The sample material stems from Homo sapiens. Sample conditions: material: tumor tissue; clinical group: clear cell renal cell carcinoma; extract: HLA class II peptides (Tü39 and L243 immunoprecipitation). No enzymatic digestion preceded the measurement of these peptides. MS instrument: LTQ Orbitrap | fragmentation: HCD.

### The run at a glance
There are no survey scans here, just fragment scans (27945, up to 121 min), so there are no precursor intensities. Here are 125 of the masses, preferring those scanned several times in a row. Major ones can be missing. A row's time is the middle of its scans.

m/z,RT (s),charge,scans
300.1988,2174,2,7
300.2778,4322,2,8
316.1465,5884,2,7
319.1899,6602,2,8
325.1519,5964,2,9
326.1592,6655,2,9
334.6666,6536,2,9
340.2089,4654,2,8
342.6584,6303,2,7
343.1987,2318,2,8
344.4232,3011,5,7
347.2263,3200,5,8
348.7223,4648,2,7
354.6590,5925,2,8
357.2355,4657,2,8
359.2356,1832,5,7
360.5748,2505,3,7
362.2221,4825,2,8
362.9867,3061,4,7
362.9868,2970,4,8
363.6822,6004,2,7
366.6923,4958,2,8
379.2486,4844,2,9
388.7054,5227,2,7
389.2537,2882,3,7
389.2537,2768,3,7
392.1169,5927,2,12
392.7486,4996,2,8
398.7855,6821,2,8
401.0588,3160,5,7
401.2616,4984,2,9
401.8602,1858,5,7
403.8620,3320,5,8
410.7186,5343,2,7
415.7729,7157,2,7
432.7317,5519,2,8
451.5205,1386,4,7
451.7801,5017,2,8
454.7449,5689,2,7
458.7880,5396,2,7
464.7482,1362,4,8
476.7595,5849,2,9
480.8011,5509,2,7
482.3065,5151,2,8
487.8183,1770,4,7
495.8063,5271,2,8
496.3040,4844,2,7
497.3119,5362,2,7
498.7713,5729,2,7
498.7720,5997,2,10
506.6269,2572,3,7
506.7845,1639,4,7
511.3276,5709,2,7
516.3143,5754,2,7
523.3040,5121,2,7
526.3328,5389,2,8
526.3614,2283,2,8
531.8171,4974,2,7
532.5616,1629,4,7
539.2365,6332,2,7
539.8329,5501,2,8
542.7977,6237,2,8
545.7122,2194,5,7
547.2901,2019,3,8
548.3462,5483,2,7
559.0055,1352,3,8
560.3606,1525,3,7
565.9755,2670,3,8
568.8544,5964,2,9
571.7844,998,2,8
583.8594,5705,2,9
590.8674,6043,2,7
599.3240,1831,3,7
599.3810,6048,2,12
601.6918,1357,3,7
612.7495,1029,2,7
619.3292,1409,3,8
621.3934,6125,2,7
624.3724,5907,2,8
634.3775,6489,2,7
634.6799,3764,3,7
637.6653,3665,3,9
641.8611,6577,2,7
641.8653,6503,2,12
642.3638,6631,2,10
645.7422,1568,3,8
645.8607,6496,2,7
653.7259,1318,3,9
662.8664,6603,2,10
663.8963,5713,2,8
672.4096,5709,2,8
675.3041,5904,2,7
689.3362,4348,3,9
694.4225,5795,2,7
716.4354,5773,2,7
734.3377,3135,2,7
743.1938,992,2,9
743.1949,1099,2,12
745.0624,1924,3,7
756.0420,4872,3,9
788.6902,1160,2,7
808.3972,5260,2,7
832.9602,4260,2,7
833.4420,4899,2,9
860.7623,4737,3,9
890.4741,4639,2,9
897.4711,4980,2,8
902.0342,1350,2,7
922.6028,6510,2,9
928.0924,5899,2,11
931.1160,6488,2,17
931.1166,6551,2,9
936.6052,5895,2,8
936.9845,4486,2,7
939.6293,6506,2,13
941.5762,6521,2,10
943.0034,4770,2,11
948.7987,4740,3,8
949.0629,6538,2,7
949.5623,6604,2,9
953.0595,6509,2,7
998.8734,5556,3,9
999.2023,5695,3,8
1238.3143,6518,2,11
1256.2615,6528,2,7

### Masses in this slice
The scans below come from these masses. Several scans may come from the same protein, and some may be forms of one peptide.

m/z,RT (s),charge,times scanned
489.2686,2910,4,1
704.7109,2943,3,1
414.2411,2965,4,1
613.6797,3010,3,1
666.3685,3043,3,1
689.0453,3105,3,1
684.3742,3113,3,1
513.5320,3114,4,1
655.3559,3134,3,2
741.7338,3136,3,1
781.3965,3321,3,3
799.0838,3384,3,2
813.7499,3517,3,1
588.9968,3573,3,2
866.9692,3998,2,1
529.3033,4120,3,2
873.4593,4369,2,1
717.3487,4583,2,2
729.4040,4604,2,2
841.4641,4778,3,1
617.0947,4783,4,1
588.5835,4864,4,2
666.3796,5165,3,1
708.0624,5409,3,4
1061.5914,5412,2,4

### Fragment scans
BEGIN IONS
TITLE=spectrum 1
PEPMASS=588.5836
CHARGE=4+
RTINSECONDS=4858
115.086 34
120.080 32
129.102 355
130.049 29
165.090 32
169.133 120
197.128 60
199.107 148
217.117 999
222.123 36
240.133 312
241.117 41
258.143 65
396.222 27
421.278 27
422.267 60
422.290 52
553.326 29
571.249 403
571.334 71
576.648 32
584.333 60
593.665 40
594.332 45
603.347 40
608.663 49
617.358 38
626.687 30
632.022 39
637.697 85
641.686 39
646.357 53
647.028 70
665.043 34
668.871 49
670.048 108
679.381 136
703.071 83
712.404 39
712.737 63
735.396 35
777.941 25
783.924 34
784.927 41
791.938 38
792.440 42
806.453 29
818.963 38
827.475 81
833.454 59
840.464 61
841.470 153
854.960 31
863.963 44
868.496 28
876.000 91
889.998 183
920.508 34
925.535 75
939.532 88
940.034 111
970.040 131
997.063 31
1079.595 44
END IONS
Proposed peptide: KEPGLQIWRVEKFDLVPVPT [high, 90%]
From: Gelsolin (GSN, P06396)
Peaks accounted for: {"imm. F": 120.080, "int VP-CO": 169.133, "int VP": 197.128, "y2-H2O": 199.107, "y2": 217.117, "b2-H2O": 240.133, "b2-NH3": 241.117, "b2": 258.143, "int PGLQ": 396.222, "int QIWR": 584.333, "b16+++": 647.028, "b11++": 668.871, "b17+++": 679.381, "b18+++": 712.404, "b18+++ M+1": 712.737, "y13-NH3++": 784.927, "b13++": 806.453, "y14-NH3++": 841.470, "b14-H2O++": 854.960, "b14++": 863.963, "b15++": 920.508, "b16++": 970.040}

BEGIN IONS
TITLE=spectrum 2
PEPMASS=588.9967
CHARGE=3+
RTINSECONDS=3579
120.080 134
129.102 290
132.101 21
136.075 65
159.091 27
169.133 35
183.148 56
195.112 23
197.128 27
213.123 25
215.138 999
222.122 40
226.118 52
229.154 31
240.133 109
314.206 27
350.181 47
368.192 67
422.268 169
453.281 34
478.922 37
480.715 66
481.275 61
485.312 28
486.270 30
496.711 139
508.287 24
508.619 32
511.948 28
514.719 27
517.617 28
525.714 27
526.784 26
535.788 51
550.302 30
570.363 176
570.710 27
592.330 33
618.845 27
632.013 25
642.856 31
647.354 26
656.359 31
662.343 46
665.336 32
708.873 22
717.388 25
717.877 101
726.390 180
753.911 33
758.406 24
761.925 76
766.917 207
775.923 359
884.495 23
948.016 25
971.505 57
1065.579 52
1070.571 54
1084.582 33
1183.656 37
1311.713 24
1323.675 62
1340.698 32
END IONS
Proposed peptide: [Gln->pyro-Glu]-QKQIWRIEGSNKVPV [very high, 99%]
From: Gelsolin (GSN, P06396)
Peaks accounted for: {"imm. W": 159.091, "y2-H2O": 197.128, "y2": 215.138, "b2-H2O": 222.122, "b2": 240.133, "y3": 314.206, "b3-H2O": 350.181, "b3": 368.192, "a4": 453.281, "b4": 481.275, "y11++": 642.856, "b11++": 662.343, "b12-H2O++": 717.388, "b12-NH3++": 717.877, "b12++": 726.390, "b13-H2O++": 766.917, "b13++": 775.923, "b8": 1065.579, "b11": 1323.675}

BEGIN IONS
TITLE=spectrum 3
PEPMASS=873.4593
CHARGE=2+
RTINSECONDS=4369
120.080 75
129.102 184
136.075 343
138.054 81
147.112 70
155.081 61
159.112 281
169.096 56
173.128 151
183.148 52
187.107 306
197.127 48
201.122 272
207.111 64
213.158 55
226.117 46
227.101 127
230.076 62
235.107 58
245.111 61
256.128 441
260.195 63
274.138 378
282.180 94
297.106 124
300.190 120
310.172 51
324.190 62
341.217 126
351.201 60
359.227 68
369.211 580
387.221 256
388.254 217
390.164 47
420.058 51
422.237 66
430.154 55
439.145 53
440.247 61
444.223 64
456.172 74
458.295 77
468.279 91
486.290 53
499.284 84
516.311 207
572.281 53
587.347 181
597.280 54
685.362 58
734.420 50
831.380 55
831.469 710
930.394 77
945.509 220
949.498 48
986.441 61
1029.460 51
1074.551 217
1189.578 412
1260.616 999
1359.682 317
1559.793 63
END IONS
Proposed peptide: SVSLVADENPFAQGALK [very high, 99%]
From: Gelsolin (GSN, P06396)
Peaks accounted for: {"imm. F": 120.080, "y1-H2O": 129.102, "y1": 147.112, "a2": 159.112, "b2-H2O": 169.096, "int SL-CO": 173.128, "b2": 187.107, "int SL": 201.122, "int LV": 213.158, "b3-H2O": 256.128, "y2": 260.195, "b3": 274.138, "int VSL-H2O": 282.180, "int VSL": 300.190, "a4": 359.227, "b4-H2O": 369.211, "b4": 387.221, "y4": 388.254, "int ADEN": 430.154, "int PFAQ": 444.223, "int DENP": 456.172, "a5": 458.295, "b5-H2O": 468.279, "b5": 486.290, "y5-NH3": 499.284, "y5": 516.311, "int PFAQGA": 572.281, "y6": 587.347, "y7": 734.420, "y8": 831.469, "y9": 945.509, "y10": 1074.551, "y11": 1189.578, "y12": 1260.616, "y13": 1359.682, "y15": 1559.793}

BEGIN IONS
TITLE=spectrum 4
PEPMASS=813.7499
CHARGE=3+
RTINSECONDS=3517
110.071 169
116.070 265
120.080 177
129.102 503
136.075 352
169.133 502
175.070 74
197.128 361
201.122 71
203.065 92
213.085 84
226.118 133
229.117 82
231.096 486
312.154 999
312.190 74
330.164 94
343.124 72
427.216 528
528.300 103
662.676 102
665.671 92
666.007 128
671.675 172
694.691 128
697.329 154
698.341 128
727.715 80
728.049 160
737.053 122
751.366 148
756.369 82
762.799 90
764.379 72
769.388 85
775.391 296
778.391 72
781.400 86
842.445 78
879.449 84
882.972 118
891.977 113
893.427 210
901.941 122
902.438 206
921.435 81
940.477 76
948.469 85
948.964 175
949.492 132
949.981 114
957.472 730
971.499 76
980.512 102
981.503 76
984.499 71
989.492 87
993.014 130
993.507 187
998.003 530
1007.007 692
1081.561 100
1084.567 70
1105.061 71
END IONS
Proposed peptide: DDGTGQKQIWRIEGSNKVPVDP [high, 90%]
From: Gelsolin (GSN, P06396)
Peaks accounted for: {"y1": 116.070, "int VP-CO": 169.133, "int VP": 197.128, "a2": 203.065, "y2-H2O": 213.085, "y2": 231.096, "y3-H2O": 312.154, "y3": 330.164, "y4": 427.216, "b13++": 764.379, "b16++": 893.427, "b17-H2O++": 948.469, "b17-NH3++": 948.964, "b17++": 957.472, "b18-H2O++": 998.003, "b18++": 1007.007, "b20++": 1105.061}

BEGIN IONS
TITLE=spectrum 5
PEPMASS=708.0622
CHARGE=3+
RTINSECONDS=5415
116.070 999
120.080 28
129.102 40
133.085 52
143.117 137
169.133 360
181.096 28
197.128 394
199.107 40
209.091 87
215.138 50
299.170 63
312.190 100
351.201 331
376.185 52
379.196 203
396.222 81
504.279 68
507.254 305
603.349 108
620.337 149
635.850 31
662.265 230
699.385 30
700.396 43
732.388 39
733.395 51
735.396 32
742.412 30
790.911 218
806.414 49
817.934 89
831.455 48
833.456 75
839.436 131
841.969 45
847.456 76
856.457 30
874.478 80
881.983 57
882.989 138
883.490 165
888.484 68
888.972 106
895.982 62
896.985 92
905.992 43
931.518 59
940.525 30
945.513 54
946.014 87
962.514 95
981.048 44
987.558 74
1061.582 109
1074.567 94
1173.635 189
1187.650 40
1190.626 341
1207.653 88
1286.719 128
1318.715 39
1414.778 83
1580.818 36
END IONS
Proposed peptide: EPGLQIWRVEKFDLVPVP [high, 90%]
From: Gelsolin (GSN, P06396)
Peaks accounted for: {"y1": 116.070, "imm. F": 120.080, "y2-H2O": 197.128, "a2": 199.107, "b2-H2O": 209.091, "y2": 215.138, "int GLQ": 299.170, "y3": 312.190, "int FDL": 376.185, "b4-H2O": 379.196, "int PGLQ": 396.222, "int VEKF": 504.279, "b5-H2O": 507.254, "b6-H2O": 620.337, "b12-H2O++": 733.395, "b13-H2O++": 790.911, "b7-H2O": 806.414, "b14-H2O++": 847.456, "b14++": 856.457, "b15-H2O++": 896.985, "b15++": 905.992, "b16-H2O++": 945.513, "b16-NH3++": 946.014, "b8-H2O": 962.514, "b9-H2O": 1061.582, "b10-H2O": 1190.626, "b11-H2O": 1318.715, "b13-H2O": 1580.818}

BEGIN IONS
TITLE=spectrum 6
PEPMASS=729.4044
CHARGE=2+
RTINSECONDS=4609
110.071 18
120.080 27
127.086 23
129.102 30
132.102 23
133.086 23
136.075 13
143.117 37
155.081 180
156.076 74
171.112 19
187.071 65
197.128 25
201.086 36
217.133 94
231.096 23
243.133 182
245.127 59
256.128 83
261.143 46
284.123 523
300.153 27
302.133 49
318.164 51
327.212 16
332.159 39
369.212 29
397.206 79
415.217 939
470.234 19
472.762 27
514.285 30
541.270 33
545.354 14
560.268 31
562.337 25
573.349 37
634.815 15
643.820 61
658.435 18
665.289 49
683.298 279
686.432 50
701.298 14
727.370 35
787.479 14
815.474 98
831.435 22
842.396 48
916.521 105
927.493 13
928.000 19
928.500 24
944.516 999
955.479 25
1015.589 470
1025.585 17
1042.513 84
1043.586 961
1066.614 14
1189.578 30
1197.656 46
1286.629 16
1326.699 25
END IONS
Proposed peptide: IGRFVIEEVPGEL [very high, 99%]
From: Gelsolin (GSN, P06396)
Peaks accounted for: {"imm. F": 120.080, "int PG-CO": 127.086, "y1": 132.102, "a2": 143.117, "int PG": 155.081, "b2": 171.112, "int GE": 187.071, "int VP": 197.128, "y2-H2O": 243.133, "y2": 261.143, "int PGE": 284.123, "y3-H2O": 300.153, "y3": 318.164, "b3": 327.212, "y4-H2O": 397.206, "y4": 415.217, "b8++": 472.762, "y5": 514.285, "a5": 545.354, "b5": 573.349, "a6": 658.435, "b6": 686.432, "a7": 787.479, "b7": 815.474, "a8": 916.521, "b8-NH3": 927.493, "b8": 944.516, "a9": 1015.589, "b9": 1043.586, "b11": 1197.656, "b12": 1326.699}

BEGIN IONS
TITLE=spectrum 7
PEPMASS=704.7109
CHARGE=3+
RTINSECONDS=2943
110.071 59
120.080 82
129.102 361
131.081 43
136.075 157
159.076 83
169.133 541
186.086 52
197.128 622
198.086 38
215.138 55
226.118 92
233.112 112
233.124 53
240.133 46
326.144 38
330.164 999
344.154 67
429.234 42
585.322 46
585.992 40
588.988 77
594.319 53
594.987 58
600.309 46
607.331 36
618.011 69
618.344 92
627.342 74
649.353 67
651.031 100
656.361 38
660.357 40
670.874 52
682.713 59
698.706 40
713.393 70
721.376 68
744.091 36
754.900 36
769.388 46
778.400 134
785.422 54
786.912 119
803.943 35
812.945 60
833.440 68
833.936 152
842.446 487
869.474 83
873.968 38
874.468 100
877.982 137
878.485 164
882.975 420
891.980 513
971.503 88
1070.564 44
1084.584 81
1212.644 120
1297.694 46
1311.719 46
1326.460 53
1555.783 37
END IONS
Proposed peptide: GTGQKQIWRIEGSNKVPVD [very high, 99%]
From: Gelsolin (GSN, P06396)
Peaks accounted for: {"a2": 131.081, "b2": 159.076, "int VP-CO": 169.133, "int GQ": 186.086, "int VP": 197.128, "b3-H2O": 198.086, "y2": 233.112, "b4-H2O": 326.144, "y3": 330.164, "b4": 344.154, "y4": 429.234, "b6": 600.309, "y11++": 607.331, "b11++": 649.353, "precursor-H2O+++": 698.706, "b7": 713.393, "b13++": 721.376, "b14-H2O++": 769.388, "b14++": 778.400, "b15-H2O++": 833.440, "b15-NH3++": 833.936, "b15++": 842.446, "b16-H2O++": 882.975, "b16++": 891.980, "b11": 1297.694, "b14": 1555.783}

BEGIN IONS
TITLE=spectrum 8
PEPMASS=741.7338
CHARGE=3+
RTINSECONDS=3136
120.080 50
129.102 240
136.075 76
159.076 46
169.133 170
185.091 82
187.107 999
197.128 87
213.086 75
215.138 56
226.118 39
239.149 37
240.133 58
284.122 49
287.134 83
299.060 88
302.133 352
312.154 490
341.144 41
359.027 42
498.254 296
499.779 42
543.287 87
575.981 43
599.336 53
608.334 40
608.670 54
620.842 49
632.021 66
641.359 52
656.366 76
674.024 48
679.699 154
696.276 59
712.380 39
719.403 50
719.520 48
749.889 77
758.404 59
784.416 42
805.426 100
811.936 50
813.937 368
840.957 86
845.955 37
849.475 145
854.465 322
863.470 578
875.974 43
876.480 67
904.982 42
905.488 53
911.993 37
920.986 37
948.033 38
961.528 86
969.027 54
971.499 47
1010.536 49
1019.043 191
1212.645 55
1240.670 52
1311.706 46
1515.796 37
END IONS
Proposed peptide: TGQKQIWRIEGSNKVPVDPA [very high, 99%]
From: Gelsolin (GSN, P06396)
Peaks accounted for: {"b2": 159.076, "int VP-CO": 169.133, "int DP-CO": 185.091, "y2": 187.107, "int VP": 197.128, "int DP": 213.086, "y3-H2O": 284.122, "b3": 287.134, "y3": 302.133, "int PVD": 312.154, "y5": 498.254, "b8++": 499.779, "b5": 543.287, "b10++": 620.842, "b6": 656.366, "b13++": 749.889, "y14++": 784.416, "b14-NH3++": 805.426, "b14++": 813.937, "y15++": 840.957, "b15-H2O++": 854.465, "b15++": 863.470, "y16++": 904.982, "y16++ M+1": 905.488, "b16++": 911.993, "b17++": 961.528, "y17++": 969.027, "b18-NH3++": 1010.536, "b18++": 1019.043, "b10": 1240.670}

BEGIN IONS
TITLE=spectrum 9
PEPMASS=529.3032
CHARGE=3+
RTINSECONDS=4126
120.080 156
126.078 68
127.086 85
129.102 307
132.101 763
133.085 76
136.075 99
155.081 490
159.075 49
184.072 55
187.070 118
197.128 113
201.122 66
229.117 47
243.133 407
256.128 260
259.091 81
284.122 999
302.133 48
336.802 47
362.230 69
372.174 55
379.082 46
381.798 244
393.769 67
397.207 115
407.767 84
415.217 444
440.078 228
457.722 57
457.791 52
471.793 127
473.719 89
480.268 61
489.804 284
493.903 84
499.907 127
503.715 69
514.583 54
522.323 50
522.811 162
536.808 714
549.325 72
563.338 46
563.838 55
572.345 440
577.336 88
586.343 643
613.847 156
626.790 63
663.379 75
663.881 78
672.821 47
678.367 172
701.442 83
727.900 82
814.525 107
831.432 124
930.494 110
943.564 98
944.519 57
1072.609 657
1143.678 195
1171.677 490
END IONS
Relative to scan 6, the neutral mass is about 128.09 Da heavier. The peaks in common include that scan's y1 and y4. Moved by the same mass, divided by the ion's charge: that scan's b5 to 701.442 (b6 here), b6 to 814.525 (b7 here), b7 to 943.564 (b8 here), b8 to 1072.609 (b9 here), b8++ to 536.808 (b9++ here).
Proposed peptide: KIGRFVIEEVPGEL [very high, 99%]
From: Gelsolin (GSN, P06396)
Peaks accounted for: {"imm. F": 120.080, "int PG-CO": 127.086, "y1": 132.101, "int PG": 155.081, "int GE-CO": 159.075, "int GE": 187.070, "int VP": 197.128, "int EV-CO": 201.122, "int EV": 229.117, "y2-H2O": 243.133, "int EE": 259.091, "int PGE": 284.122, "int IEE": 372.174, "y4-H2O": 397.207, "b7++": 407.767, "y4": 415.217, "b9++": 536.808, "b10-H2O++": 577.336, "b10++": 586.343, "b12++": 663.379, "b12++ M+1": 663.881, "b6": 701.442, "b13++": 727.900, "b7": 814.525, "b8": 943.564, "b9": 1072.609, "a10": 1143.678, "b10": 1171.677}

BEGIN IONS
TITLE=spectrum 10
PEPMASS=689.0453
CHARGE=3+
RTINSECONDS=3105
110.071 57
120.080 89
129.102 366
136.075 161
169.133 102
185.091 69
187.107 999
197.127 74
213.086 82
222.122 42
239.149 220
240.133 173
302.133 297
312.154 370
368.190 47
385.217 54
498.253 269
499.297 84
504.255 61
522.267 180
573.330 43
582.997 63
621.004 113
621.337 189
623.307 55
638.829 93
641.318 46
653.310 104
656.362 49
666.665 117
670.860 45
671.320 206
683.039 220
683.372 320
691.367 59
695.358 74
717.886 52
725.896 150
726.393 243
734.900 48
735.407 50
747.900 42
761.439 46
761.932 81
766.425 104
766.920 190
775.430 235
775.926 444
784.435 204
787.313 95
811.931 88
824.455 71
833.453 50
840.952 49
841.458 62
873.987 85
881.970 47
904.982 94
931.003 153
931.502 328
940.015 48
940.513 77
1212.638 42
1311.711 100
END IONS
Relative to scan 8, this peptide measures about 158.07 Da lighter. The peaks in common include that scan's y2, y3, y5, y15++ and y16++. Moved by the same mass, divided by the ion's charge: that scan's b5 to 385.217 (b3 here), b13++ to 670.860 (b11++ here), b14++ to 734.900 (b12++ here), b15++ to 784.435 (b13++ here), b18++ to 940.015 (b16++ here).
Proposed peptide: QKQIWRIEGSNKVPVDPA [high, 90%]
From: Gelsolin (GSN, P06396)
Peaks accounted for: {"b2-H2O++": 120.080, "int VP-CO": 169.133, "int DP-CO": 185.091, "y2": 187.107, "int VP": 197.127, "int DP": 213.086, "b2-H2O": 239.149, "b2-NH3": 240.133, "y3": 302.133, "int PVD": 312.154, "b3-NH3": 368.190, "b3": 385.217, "y5": 498.253, "b11++": 670.860, "precursor-H2O+++": 683.039, "precursor-NH3+++": 683.372, "y13++": 691.367, "b12-H2O++": 725.896, "b12-NH3++": 726.393, "b12++": 734.900, "b12++ M+1": 735.407, "b13-H2O++": 775.430, "b13-NH3++": 775.926, "b13++": 784.435, "b14-NH3++": 824.455, "y15++": 840.952, "y15++ M+1": 841.458, "b15-NH3++": 873.987, "y16++": 904.982, "b16-H2O++": 931.003, "b16-NH3++": 931.502, "b16++": 940.015, "b16++ M+1": 940.513}

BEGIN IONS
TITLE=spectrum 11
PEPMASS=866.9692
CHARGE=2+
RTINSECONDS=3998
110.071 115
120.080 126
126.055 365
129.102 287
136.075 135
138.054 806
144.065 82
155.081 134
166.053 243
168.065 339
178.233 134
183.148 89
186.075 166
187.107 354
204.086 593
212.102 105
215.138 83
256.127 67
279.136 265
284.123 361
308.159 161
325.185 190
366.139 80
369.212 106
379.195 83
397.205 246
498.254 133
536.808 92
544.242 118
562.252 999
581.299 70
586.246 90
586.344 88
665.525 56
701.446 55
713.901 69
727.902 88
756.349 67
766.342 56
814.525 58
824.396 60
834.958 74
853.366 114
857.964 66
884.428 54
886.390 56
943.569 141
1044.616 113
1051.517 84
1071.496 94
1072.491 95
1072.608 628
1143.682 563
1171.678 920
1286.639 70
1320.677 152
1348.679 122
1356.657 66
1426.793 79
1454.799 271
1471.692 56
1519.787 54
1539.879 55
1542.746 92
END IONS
Relative to scan 9, this peptide measures about 147.04 Da heavier. Shared peaks include that scan's b6, b7, b8, b9, b9++, b10, b10++ and b13++. Shifted by that mass: that scan's y1 to 279.136 (y2 here), y4 to 562.252 (y5 here).
Proposed peptide: KIGRFVIEEVPGELM[Oxidation] [very high, 99%]
From: Gelsolin (GSN, P06396)
Peaks accounted for: {"imm. F": 120.080, "y1": 166.053, "y2-CH4SO": 215.138, "y2": 279.136, "int PGE": 284.123, "int PGEL": 397.205, "y5-CH4SO": 498.254, "b9++": 536.808, "y5-H2O": 544.242, "y5": 562.252, "b10++": 586.344, "b6": 701.446, "b13++": 727.902, "b7": 814.525, "precursor-H2O++": 857.964, "b8": 943.569, "a9": 1044.616, "b9": 1072.608, "a10": 1143.682, "b10": 1171.678, "a13": 1426.793, "b13": 1454.799}

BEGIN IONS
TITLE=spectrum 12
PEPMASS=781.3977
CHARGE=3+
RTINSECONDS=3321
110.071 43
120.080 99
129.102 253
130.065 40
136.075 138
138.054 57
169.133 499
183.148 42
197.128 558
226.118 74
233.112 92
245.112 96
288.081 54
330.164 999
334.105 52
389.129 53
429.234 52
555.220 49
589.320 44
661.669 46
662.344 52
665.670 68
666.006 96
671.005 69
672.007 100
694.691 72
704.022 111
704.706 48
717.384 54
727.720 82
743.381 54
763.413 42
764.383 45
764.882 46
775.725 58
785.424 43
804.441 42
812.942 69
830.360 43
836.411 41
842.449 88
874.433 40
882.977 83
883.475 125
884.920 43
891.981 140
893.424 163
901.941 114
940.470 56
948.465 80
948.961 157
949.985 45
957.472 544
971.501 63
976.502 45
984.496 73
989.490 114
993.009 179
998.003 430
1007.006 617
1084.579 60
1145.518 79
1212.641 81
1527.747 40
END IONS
Relative to scan 4, the neutral mass is about 97.06 Da lighter. The peaks in common include scan 4's b13++, b16++, b17++ and b18++. Shifted by that mass: scan 4's y3 to 233.112 (y2 here), y4 to 330.164 (y3 here).
Proposed peptide: DDGTGQKQIWRIEGSNKVPVD [high, 90%]
From: Gelsolin (GSN, P06396)
Peaks accounted for: {"int VP-CO": 169.133, "int VP": 197.128, "y2": 233.112, "b3": 288.081, "y3": 330.164, "b4": 389.129, "y4": 429.234, "y19+++": 704.706, "b13++": 764.383, "b13++ M+1": 764.882, "b8": 830.360, "b15++": 836.411, "b16++": 893.424, "b17-H2O++": 948.465, "b17-NH3++": 948.961, "b17++": 957.472, "b18-H2O++": 998.003, "b18++": 1007.006, "b13": 1527.747}

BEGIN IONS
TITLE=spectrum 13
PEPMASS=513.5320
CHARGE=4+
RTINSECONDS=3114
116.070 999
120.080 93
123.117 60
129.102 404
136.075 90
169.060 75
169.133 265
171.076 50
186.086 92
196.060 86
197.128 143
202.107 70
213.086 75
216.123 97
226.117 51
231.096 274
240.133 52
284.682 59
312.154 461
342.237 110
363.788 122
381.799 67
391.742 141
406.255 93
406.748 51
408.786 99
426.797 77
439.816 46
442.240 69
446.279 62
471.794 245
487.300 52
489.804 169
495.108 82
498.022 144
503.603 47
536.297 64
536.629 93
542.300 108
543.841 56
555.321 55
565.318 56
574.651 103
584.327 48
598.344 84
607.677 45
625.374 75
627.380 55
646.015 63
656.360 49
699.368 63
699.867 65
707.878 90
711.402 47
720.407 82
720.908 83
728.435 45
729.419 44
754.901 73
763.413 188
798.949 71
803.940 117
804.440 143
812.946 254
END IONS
Relative to scan 4, this peptide measures about 388.13 Da lighter. Recurring here: that scan's y1 and y2. Moved by the same mass, divided by the ion's charge: scan 4's b16++ to 699.368 (b12++ here), b17++ to 763.413 (b13++ here), b18++ to 812.946 (b14++ here).
Proposed peptide: GQKQIWRIEGSNKVPVDP [very high, 99%]
From: Gelsolin (GSN, P06396)
Peaks accounted for: {"y1": 116.070, "b2-NH3": 169.060, "int VP-CO": 169.133, "b2": 186.086, "int VP": 197.128, "y2-H2O": 213.086, "y2": 231.096, "y3-H2O": 312.154, "b4": 442.240, "b14+++": 542.300, "b5": 555.321, "b15+++": 574.651, "int QIWR": 584.327, "b16+++": 607.677, "b17+++": 646.015, "b12++": 699.368, "b12++ M+1": 699.867, "b13-NH3++": 754.901, "b13++": 763.413, "b14-H2O++": 803.940, "b14-NH3++": 804.440, "b14++": 812.946}

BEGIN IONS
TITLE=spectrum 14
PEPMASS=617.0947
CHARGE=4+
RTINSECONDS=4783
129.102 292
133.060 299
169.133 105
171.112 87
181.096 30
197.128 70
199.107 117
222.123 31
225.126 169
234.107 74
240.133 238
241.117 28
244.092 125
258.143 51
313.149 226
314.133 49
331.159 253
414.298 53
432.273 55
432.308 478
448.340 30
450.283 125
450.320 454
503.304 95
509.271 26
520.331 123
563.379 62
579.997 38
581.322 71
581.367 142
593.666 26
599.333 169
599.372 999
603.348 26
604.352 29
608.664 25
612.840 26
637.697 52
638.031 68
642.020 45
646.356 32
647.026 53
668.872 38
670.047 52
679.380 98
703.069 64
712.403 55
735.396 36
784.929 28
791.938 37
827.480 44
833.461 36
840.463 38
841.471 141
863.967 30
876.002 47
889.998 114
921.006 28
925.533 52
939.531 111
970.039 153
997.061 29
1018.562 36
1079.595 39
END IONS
Relative to scan 1, this peptide measures about 114.04 Da heavier. Recurring here: scan 1's b2, b11++, b14++, b16++, b16+++ and b18+++. Moved by the same mass: that scan's y2 to 331.159 (y3 here).
Proposed peptide: KEPGLQIWRVEKFDLVPVPTN [very high, 99%]
From: Gelsolin (GSN, P06396)
Peaks accounted for: {"y1": 133.060, "y2": 234.107, "b2-H2O": 240.133, "b2-NH3": 241.117, "b2": 258.143, "y3-H2O": 313.149, "y3-NH3": 314.133, "y3": 331.159, "y5-H2O": 509.271, "b10++": 604.352, "precursor-NH3++++": 612.840, "b16+++": 647.026, "b11++": 668.872, "y12++": 679.380, "b18+++": 712.403, "b14++": 863.967, "b16++": 970.039, "b17++": 1018.562}

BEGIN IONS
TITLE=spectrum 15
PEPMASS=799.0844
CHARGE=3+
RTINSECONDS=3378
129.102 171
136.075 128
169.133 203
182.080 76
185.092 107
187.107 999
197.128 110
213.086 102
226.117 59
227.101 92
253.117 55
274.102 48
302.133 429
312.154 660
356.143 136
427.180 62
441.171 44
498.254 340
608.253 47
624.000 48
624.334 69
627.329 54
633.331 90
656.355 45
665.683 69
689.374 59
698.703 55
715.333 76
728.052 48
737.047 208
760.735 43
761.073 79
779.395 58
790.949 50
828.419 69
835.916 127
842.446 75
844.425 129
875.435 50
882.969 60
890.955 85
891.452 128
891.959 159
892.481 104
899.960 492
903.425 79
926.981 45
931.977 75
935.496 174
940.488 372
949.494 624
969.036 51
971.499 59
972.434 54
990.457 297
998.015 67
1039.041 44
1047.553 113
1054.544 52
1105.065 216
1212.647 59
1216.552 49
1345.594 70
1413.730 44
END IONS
Against scan 8, this peptide measures about 172.05 Da heavier. Recurring here: that scan's y2, y3, y5 and y17++. Moved by the same mass, divided by the ion's charge: that scan's b5 to 715.333 (b7 here), b6 to 828.419 (b8 here), b13++ to 835.916 (b15++ here), b14++ to 899.960 (b16++ here), b15++ to 949.494 (b17++ here).
Proposed peptide: DGTGQKQIWRIEGSNKVPVDPA [high, 90%]
From: Gelsolin (GSN, P06396)
Peaks accounted for: {"int VP-CO": 169.133, "int DP-CO": 185.092, "y2": 187.107, "int VP": 197.128, "int DP": 213.086, "b3": 274.102, "y3": 302.133, "int PVD": 312.154, "b5-H2O": 441.171, "y5": 498.254, "b7": 715.333, "y21+++": 760.735, "y21+++ M+1": 761.073, "b8": 828.419, "b15++": 835.916, "b16-H2O++": 890.955, "b16-NH3++": 891.452, "b16-NH3++ M+1": 891.959, "b16++": 899.960, "b17-H2O++": 940.488, "b17++": 949.494, "y17++": 969.036, "b18++": 998.015, "b19-NH3++": 1039.041, "b19++": 1047.553, "b20++": 1105.065}

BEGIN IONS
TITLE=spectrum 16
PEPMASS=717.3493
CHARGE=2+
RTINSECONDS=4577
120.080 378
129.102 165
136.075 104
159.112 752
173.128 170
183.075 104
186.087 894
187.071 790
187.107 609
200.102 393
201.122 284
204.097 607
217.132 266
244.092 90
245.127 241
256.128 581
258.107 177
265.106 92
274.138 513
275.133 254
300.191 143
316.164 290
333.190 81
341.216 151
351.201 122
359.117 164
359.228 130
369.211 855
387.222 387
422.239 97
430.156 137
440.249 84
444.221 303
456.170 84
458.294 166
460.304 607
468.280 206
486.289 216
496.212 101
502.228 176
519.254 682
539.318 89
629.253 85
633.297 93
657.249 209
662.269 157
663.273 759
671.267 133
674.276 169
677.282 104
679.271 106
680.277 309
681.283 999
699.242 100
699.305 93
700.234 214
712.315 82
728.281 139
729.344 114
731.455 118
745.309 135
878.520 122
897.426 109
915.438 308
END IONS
Against scan 3, the neutral mass is about 312.22 Da lighter. Recurring here: scan 3's b2, b3, b4 and b5. Moved by the same mass: that scan's y5 to 204.097 (y2 here), y6 to 275.133 (y3 here), y8 to 519.254 (y5 here), y9 to 633.297 (y6 here).
Proposed peptide: SVSLVADENPFAQG [very high, 99%]
From: Gelsolin (GSN, P06396)
Peaks accounted for: {"imm. F": 120.080, "a2": 159.112, "int SL-CO": 173.128, "y2-H2O": 186.087, "y2-NH3": 187.071, "b2": 187.107, "int AQ": 200.102, "int SL": 201.122, "y2": 204.097, "int PF-CO": 217.132, "int EN": 244.092, "int PF": 245.127, "b3-H2O": 256.128, "y3-NH3": 258.107, "b3": 274.138, "y3": 275.133, "int VSL": 300.191, "int PFA": 316.164, "int DEN": 359.117, "a4": 359.228, "b4-H2O": 369.211, "b4": 387.222, "int ADEN": 430.156, "int PFAQ": 444.221, "int DENP": 456.170, "a5": 458.294, "b5-H2O": 468.280, "b5": 486.289, "y5-NH3": 502.228, "y5": 519.254, "b6-H2O": 539.318, "y6": 633.297, "y7-NH3": 745.309, "b9-H2O": 897.426, "b9": 915.438}

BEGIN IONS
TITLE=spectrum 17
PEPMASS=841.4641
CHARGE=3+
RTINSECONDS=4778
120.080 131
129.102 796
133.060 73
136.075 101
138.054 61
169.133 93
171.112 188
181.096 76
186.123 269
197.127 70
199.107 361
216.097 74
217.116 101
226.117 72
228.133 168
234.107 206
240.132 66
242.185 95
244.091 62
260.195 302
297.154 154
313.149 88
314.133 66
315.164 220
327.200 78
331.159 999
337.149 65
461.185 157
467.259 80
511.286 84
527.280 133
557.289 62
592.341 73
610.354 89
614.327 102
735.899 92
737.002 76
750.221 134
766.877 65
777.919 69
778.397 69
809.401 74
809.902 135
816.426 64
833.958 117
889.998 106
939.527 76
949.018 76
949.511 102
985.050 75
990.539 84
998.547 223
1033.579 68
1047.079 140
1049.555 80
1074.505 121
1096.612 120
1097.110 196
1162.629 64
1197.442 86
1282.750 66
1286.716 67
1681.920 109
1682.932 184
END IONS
Compared with scan 14, the neutral mass is about 57.02 Da heavier. Recurring here: scan 14's y1, y2 and y3. Moved by the same mass, divided by the ion's charge: that scan's b2 to 315.164 (b3 here), b16++ to 998.547 (b17++ here), b17++ to 1047.079 (b18++ here).
Proposed peptide: GKEPGLQIWRVEKFDLVPVPTN [high, 90%]
From: Gelsolin (GSN, P06396)
Peaks accounted for: {"imm. F": 120.080, "y1": 133.060, "b2": 186.123, "y2-H2O": 216.097, "b5-H2O++": 226.117, "y2": 234.107, "b3-H2O": 297.154, "y3-H2O": 313.149, "y3-NH3": 314.133, "b3": 315.164, "y3": 331.159, "y5": 527.280, "b16++": 949.018, "b16++ M+1": 949.511, "b17++": 998.547, "b18++": 1047.079, "b19++": 1096.612, "b19++ M+1": 1097.110}

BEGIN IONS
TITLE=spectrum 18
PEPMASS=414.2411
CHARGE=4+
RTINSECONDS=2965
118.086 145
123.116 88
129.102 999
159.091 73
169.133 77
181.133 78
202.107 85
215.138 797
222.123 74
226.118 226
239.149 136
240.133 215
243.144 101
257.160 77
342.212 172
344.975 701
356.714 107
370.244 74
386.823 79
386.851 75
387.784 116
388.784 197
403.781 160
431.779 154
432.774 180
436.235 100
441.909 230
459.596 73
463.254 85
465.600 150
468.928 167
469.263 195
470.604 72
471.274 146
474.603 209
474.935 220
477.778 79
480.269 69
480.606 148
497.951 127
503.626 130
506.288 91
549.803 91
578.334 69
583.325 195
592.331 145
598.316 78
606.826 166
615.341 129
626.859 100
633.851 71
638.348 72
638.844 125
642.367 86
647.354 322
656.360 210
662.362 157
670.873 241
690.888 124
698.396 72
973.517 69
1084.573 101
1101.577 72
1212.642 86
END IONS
Against scan 2, this peptide measures about 111.03 Da lighter. Recurring here: that scan's y2. Shifted by that mass, divided by the ion's charge: that scan's b3 to 257.160 (b2 here), b4 to 370.244 (b3 here), b11 to 1212.642 (b10 here), b11++ to 606.826 (b10++ here), b12++ to 670.873 (b11++ here).
Proposed peptide: KQIWRIEGSNKVPV [very high, 99%]
From: Gelsolin (GSN, P06396)
Peaks accounted for: {"y1": 118.086, "imm. W": 159.091, "y2": 215.138, "b2-H2O": 239.149, "b2-NH3": 240.133, "b2": 257.160, "int NKV": 342.212, "b5++": 356.714, "b3": 370.244, "y9-NH3++": 463.254, "b7-NH3++": 469.263, "b7++": 477.778, "b12+++": 480.606, "b8++": 506.288, "b9++": 549.803, "b10-NH3++": 598.316, "b10++": 606.826, "y11-H2O++": 633.851, "b11-NH3++": 662.362, "b11++": 670.873, "y12-NH3++": 690.888, "b10": 1212.642}

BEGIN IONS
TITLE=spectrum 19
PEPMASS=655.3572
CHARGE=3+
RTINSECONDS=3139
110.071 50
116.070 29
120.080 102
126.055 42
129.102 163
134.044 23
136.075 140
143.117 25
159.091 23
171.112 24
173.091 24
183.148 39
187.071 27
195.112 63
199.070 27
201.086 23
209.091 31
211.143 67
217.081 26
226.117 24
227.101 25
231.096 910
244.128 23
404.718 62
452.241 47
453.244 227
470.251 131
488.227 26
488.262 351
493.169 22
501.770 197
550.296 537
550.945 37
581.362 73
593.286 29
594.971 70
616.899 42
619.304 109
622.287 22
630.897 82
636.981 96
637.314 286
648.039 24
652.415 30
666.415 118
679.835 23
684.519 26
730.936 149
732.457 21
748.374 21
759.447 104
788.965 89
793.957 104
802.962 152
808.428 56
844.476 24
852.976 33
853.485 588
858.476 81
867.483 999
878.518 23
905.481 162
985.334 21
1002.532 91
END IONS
Proposed peptide: LRVLRAQPVQVAEGSEPD [high, 90%]
From: Gelsolin (GSN, P06396)
Peaks accounted for: {"y1": 134.044, "y2": 231.096, "int QPVQ": 453.244, "b10++": 581.362, "b11++": 630.897, "b12++": 666.415, "b13++": 730.936, "b14++": 759.447, "b15-H2O++": 793.957, "b15++": 802.962, "b16-H2O++": 858.476, "b16++": 867.483}

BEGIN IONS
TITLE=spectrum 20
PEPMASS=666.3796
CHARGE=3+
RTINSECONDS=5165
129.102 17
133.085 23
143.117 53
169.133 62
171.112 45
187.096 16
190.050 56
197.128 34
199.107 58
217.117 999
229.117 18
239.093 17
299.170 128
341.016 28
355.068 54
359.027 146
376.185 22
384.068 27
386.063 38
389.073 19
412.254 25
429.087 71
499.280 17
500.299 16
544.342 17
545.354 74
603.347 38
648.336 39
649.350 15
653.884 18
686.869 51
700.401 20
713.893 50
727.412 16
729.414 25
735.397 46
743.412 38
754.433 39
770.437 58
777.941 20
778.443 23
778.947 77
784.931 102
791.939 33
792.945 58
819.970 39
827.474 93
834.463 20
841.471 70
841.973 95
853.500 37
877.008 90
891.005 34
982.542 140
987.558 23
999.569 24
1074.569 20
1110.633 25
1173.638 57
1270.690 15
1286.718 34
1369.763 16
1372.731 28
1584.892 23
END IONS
Relative to scan 1, this peptide measures about 354.19 Da lighter. Recurring here: that scan's y2. Moved by the same mass, divided by the ion's charge: scan 1's b14++ to 686.869 (b11++ here), b15++ to 743.412 (b12++ here), b16++ to 792.945 (b13++ here).
Proposed peptide: GLQIWRVEKFDLVPVPT [very high, 99%]
From: Gelsolin (GSN, P06396)
Peaks accounted for: {"a2": 143.117, "int VP-CO": 169.133, "b2": 171.112, "int VP": 197.128, "y2-H2O": 199.107, "y2": 217.117, "int VE": 229.117, "b3": 299.170, "int FDL": 376.185, "b4": 412.254, "b11++": 686.869, "y12++": 700.401, "b12++": 743.412, "b6": 754.433, "y13-NH3++": 784.931, "b13++": 792.945, "b14++": 841.471, "b14++ M+1": 841.973, "b7": 853.500, "b15++": 891.005, "b8": 982.542, "b9": 1110.633, "b11": 1372.731, "b13": 1584.892}

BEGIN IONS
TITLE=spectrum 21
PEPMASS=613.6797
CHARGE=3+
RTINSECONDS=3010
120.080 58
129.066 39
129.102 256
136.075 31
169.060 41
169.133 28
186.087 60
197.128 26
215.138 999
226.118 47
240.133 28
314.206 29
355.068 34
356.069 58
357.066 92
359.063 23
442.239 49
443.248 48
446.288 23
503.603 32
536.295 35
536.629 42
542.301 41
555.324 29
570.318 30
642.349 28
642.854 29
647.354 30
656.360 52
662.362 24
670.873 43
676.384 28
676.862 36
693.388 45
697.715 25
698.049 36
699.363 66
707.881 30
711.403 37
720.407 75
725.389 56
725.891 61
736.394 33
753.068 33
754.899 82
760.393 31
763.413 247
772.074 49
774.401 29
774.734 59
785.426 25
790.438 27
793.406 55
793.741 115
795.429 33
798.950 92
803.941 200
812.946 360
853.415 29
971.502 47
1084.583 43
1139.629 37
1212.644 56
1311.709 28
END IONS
Against scan 18, the neutral mass is about 185.08 Da heavier. Recurring here: that scan's y2. Moved by the same mass, divided by the ion's charge: scan 18's b2 to 442.239 (b4 here), b3 to 555.324 (b5 here), b7++ to 570.318 (b9++ here), b9++ to 642.349 (b11++ here), b10++ to 699.363 (b12++ here).
Proposed peptide: GQKQIWRIEGSNKVPV [very high, 99%]
From: Gelsolin (GSN, P06396)
Peaks accounted for: {"b2-NH3": 169.060, "b2": 186.087, "y2-H2O": 197.128, "y2": 215.138, "y3": 314.206, "b4": 442.239, "b5": 555.324, "b9++": 570.318, "b11++": 642.349, "y11++": 642.854, "b12++": 699.363, "b13-NH3++": 754.899, "b13++": 763.413, "b14-H2O++": 803.941, "b14++": 812.946, "b9": 1139.629}

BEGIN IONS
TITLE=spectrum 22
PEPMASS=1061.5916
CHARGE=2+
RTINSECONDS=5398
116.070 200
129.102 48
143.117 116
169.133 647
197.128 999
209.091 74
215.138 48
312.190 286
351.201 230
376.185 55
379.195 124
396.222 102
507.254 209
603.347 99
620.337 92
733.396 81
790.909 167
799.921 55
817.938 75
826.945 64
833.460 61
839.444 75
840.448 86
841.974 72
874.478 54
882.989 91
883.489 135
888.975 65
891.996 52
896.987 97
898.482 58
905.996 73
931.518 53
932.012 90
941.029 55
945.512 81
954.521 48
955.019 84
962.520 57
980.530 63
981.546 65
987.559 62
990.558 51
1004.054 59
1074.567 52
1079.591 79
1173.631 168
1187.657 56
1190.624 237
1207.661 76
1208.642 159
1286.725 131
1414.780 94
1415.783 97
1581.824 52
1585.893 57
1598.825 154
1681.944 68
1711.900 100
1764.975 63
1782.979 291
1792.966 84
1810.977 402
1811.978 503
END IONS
Same neutral mass as scan 5, in a different charge state and at about the same time. The peaks in common include that scan's b15++, y1, y2 and y3.
Proposed peptide: EPGLQIWRVEKFDLVPVP [moderate, 80%]; or EPLGQIWRVEKFDLVPVP [very low, 10%]
These differ by one swap of neighbours.
From: Gelsolin (GSN, P06396), if the peptide is right
Fragments explained for the first candidate: {"y1": 116.070, "y2-H2O": 197.128, "b2-H2O": 209.091, "y2": 215.138, "y3": 312.190, "int FDL": 376.185, "b4-H2O": 379.195, "int PGLQ": 396.222, "b5-H2O": 507.254, "b6-H2O": 620.337, "b12-H2O++": 733.396, "b13-H2O++": 790.909, "b13++": 799.921, "b15-H2O++": 896.987, "b15++": 905.996, "b16-H2O++": 945.512, "b16++": 954.521, "b16++ M+1": 955.019, "b8-H2O": 962.520, "b8": 980.530, "b17++": 1004.054, "b9": 1079.591, "b10-H2O": 1190.624, "b10": 1208.642, "b13-NH3": 1581.824, "b13": 1598.825, "b14": 1711.900, "a15": 1782.979, "b15-H2O": 1792.966, "b15": 1810.977, "b15 M+1": 1811.978}

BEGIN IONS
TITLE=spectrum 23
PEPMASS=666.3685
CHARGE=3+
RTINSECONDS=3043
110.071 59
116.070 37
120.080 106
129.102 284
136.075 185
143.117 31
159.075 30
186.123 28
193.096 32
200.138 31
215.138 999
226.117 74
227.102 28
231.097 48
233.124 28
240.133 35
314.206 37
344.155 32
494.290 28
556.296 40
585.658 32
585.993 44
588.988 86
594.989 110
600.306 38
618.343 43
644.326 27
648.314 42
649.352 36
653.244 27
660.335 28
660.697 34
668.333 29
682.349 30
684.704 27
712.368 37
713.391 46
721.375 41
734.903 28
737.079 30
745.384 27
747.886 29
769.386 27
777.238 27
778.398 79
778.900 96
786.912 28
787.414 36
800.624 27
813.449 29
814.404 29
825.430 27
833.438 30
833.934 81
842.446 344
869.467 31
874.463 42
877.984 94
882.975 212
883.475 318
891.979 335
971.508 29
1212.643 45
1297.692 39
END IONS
Against scan 7, this peptide measures about 115.03 Da lighter. Shared peaks include scan 7's b6, b7, b11, b11++, b13++, b14++, b15++ and b16++. Shifted by that mass: that scan's y3 to 215.138 (y2 here), y4 to 314.206 (y3 here).
Proposed peptide: GTGQKQIWRIEGSNKVPV [very high, 99%]
From: Gelsolin (GSN, P06396)
Peaks accounted for: {"b2": 159.075, "y2": 215.138, "y3": 314.206, "b4": 344.155, "b6": 600.306, "b11++": 649.352, "b13-H2O++": 712.368, "b7": 713.391, "b13++": 721.375, "b14-H2O++": 769.386, "b14++": 778.398, "b14++ M+1": 778.900, "b15-H2O++": 833.438, "b15-NH3++": 833.934, "b15++": 842.446, "b16-H2O++": 882.975, "b16-H2O++ M+1": 883.475, "b16++": 891.979, "b11": 1297.692}

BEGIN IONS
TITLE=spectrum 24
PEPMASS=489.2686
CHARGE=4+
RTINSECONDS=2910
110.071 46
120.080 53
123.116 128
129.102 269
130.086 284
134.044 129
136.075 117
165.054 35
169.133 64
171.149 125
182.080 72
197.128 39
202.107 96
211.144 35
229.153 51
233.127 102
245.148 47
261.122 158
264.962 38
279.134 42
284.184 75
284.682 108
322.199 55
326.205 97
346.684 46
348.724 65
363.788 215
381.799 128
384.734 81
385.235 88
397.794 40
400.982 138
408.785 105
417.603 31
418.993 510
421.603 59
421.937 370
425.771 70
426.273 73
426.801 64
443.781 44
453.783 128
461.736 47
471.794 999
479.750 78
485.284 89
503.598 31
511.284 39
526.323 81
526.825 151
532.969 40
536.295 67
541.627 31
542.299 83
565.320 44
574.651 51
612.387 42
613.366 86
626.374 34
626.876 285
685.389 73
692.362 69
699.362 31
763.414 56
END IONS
Compared with scan 13, the neutral mass is about 97.05 Da lighter. The peaks in common include that scan's b12++, b13++, b14+++ and b15+++. Shifted by that mass: scan 13's y2 to 134.044 (y1 here).
Proposed peptide: GQKQIWRIEGSNKVPVD [high, 90%]
From: Gelsolin (GSN, P06396)
Peaks accounted for: {"y1": 134.044, "b14+++": 542.299, "b15+++": 574.651, "b12++": 699.362, "b13++": 763.414}

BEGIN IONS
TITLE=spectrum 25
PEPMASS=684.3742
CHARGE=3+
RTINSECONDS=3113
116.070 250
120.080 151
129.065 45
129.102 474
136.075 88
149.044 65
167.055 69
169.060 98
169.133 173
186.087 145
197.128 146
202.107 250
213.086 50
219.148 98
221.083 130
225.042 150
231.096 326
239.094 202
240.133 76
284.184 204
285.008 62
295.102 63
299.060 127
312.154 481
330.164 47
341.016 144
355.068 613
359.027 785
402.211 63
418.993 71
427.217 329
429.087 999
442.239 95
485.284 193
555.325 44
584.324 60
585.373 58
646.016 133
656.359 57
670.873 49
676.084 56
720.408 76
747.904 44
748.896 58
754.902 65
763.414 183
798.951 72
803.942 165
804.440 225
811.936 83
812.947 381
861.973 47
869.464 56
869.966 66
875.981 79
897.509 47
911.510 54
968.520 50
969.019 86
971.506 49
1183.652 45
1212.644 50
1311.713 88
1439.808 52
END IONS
Same neutral mass as scan 13, at another charge and at about the same time. The peaks in common include scan 13's b2, b4, b5, b13++, b14++, y1 and y2.
Proposed peptide: GQKQIWRIEGSNKVPVDP [very high, 99%]
From: Gelsolin (GSN, P06396)
Peaks accounted for: {"y1": 116.070, "b2-NH3": 169.060, "b2": 186.087, "y2-H2O": 213.086, "y2": 231.096, "y3-H2O": 312.154, "y3": 330.164, "y4": 427.217, "b4": 442.239, "b5": 555.325, "y13++": 748.896, "b13-NH3++": 754.902, "b13++": 763.414, "b14-H2O++": 803.942, "b14-NH3++": 804.440, "b14++": 812.947, "y15++": 869.464, "y15++ M+1": 869.966, "b7": 897.509, "b17++": 968.520, "b17++ M+1": 969.019}

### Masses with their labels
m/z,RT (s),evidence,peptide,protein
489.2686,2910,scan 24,GQKQIWRIEGSNKVPVD,GSN
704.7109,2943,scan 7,GTGQKQIWRIEGSNKVPVD,GSN
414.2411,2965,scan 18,KQIWRIEGSNKVPV,GSN
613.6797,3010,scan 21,GQKQIWRIEGSNKVPV,GSN
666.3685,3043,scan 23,GTGQKQIWRIEGSNKVPV,GSN
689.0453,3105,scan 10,QKQIWRIEGSNKVPVDPA,GSN
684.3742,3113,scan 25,GQKQIWRIEGSNKVPVDP,GSN
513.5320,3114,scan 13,GQKQIWRIEGSNKVPVDP,GSN
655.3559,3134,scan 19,LRVLRAQPVQVAEGSEPD,GSN
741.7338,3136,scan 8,TGQKQIWRIEGSNKVPVDPA,GSN
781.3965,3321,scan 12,DDGTGQKQIWRIEGSNKVPVD,GSN
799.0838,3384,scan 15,DGTGQKQIWRIEGSNKVPVDPA,GSN
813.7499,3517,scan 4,DDGTGQKQIWRIEGSNKVPVDP,GSN
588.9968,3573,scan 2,[Gln->pyro-Glu]-QKQIWRIEGSNKVPV,GSN
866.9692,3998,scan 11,KIGRFVIEEVPGELM[Oxidation],GSN
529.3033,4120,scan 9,KIGRFVIEEVPGEL,GSN
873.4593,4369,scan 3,SVSLVADENPFAQGALK,GSN
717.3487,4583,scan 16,SVSLVADENPFAQG,GSN
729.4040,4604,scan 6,IGRFVIEEVPGEL,GSN
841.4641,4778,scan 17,GKEPGLQIWRVEKFDLVPVPTN,GSN
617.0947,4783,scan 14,KEPGLQIWRVEKFDLVPVPTN,GSN
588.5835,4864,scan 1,KEPGLQIWRVEKFDLVPVPT,GSN
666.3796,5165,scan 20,GLQIWRVEKFDLVPVPT,GSN
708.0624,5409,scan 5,EPGLQIWRVEKFDLVPVP,GSN
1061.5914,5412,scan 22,EPGLQIWRVEKFDLVPVP (uncertain),"GSN, if the peptide is right"

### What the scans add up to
- Scans 1, 2, 3, 4, 5, 6, 7, 8, 9, 10, 11, 12, 13, 14, 15, 16, 17, 18, 19, 20, 21, 23, 24 and 25: 23 peptides of Gelsolin (GSN, P06396). These scans cover residues 63-84, 311-327, 441-463, 622-639 and 675-689 of its 782 residues. Scan 22 may belong here too.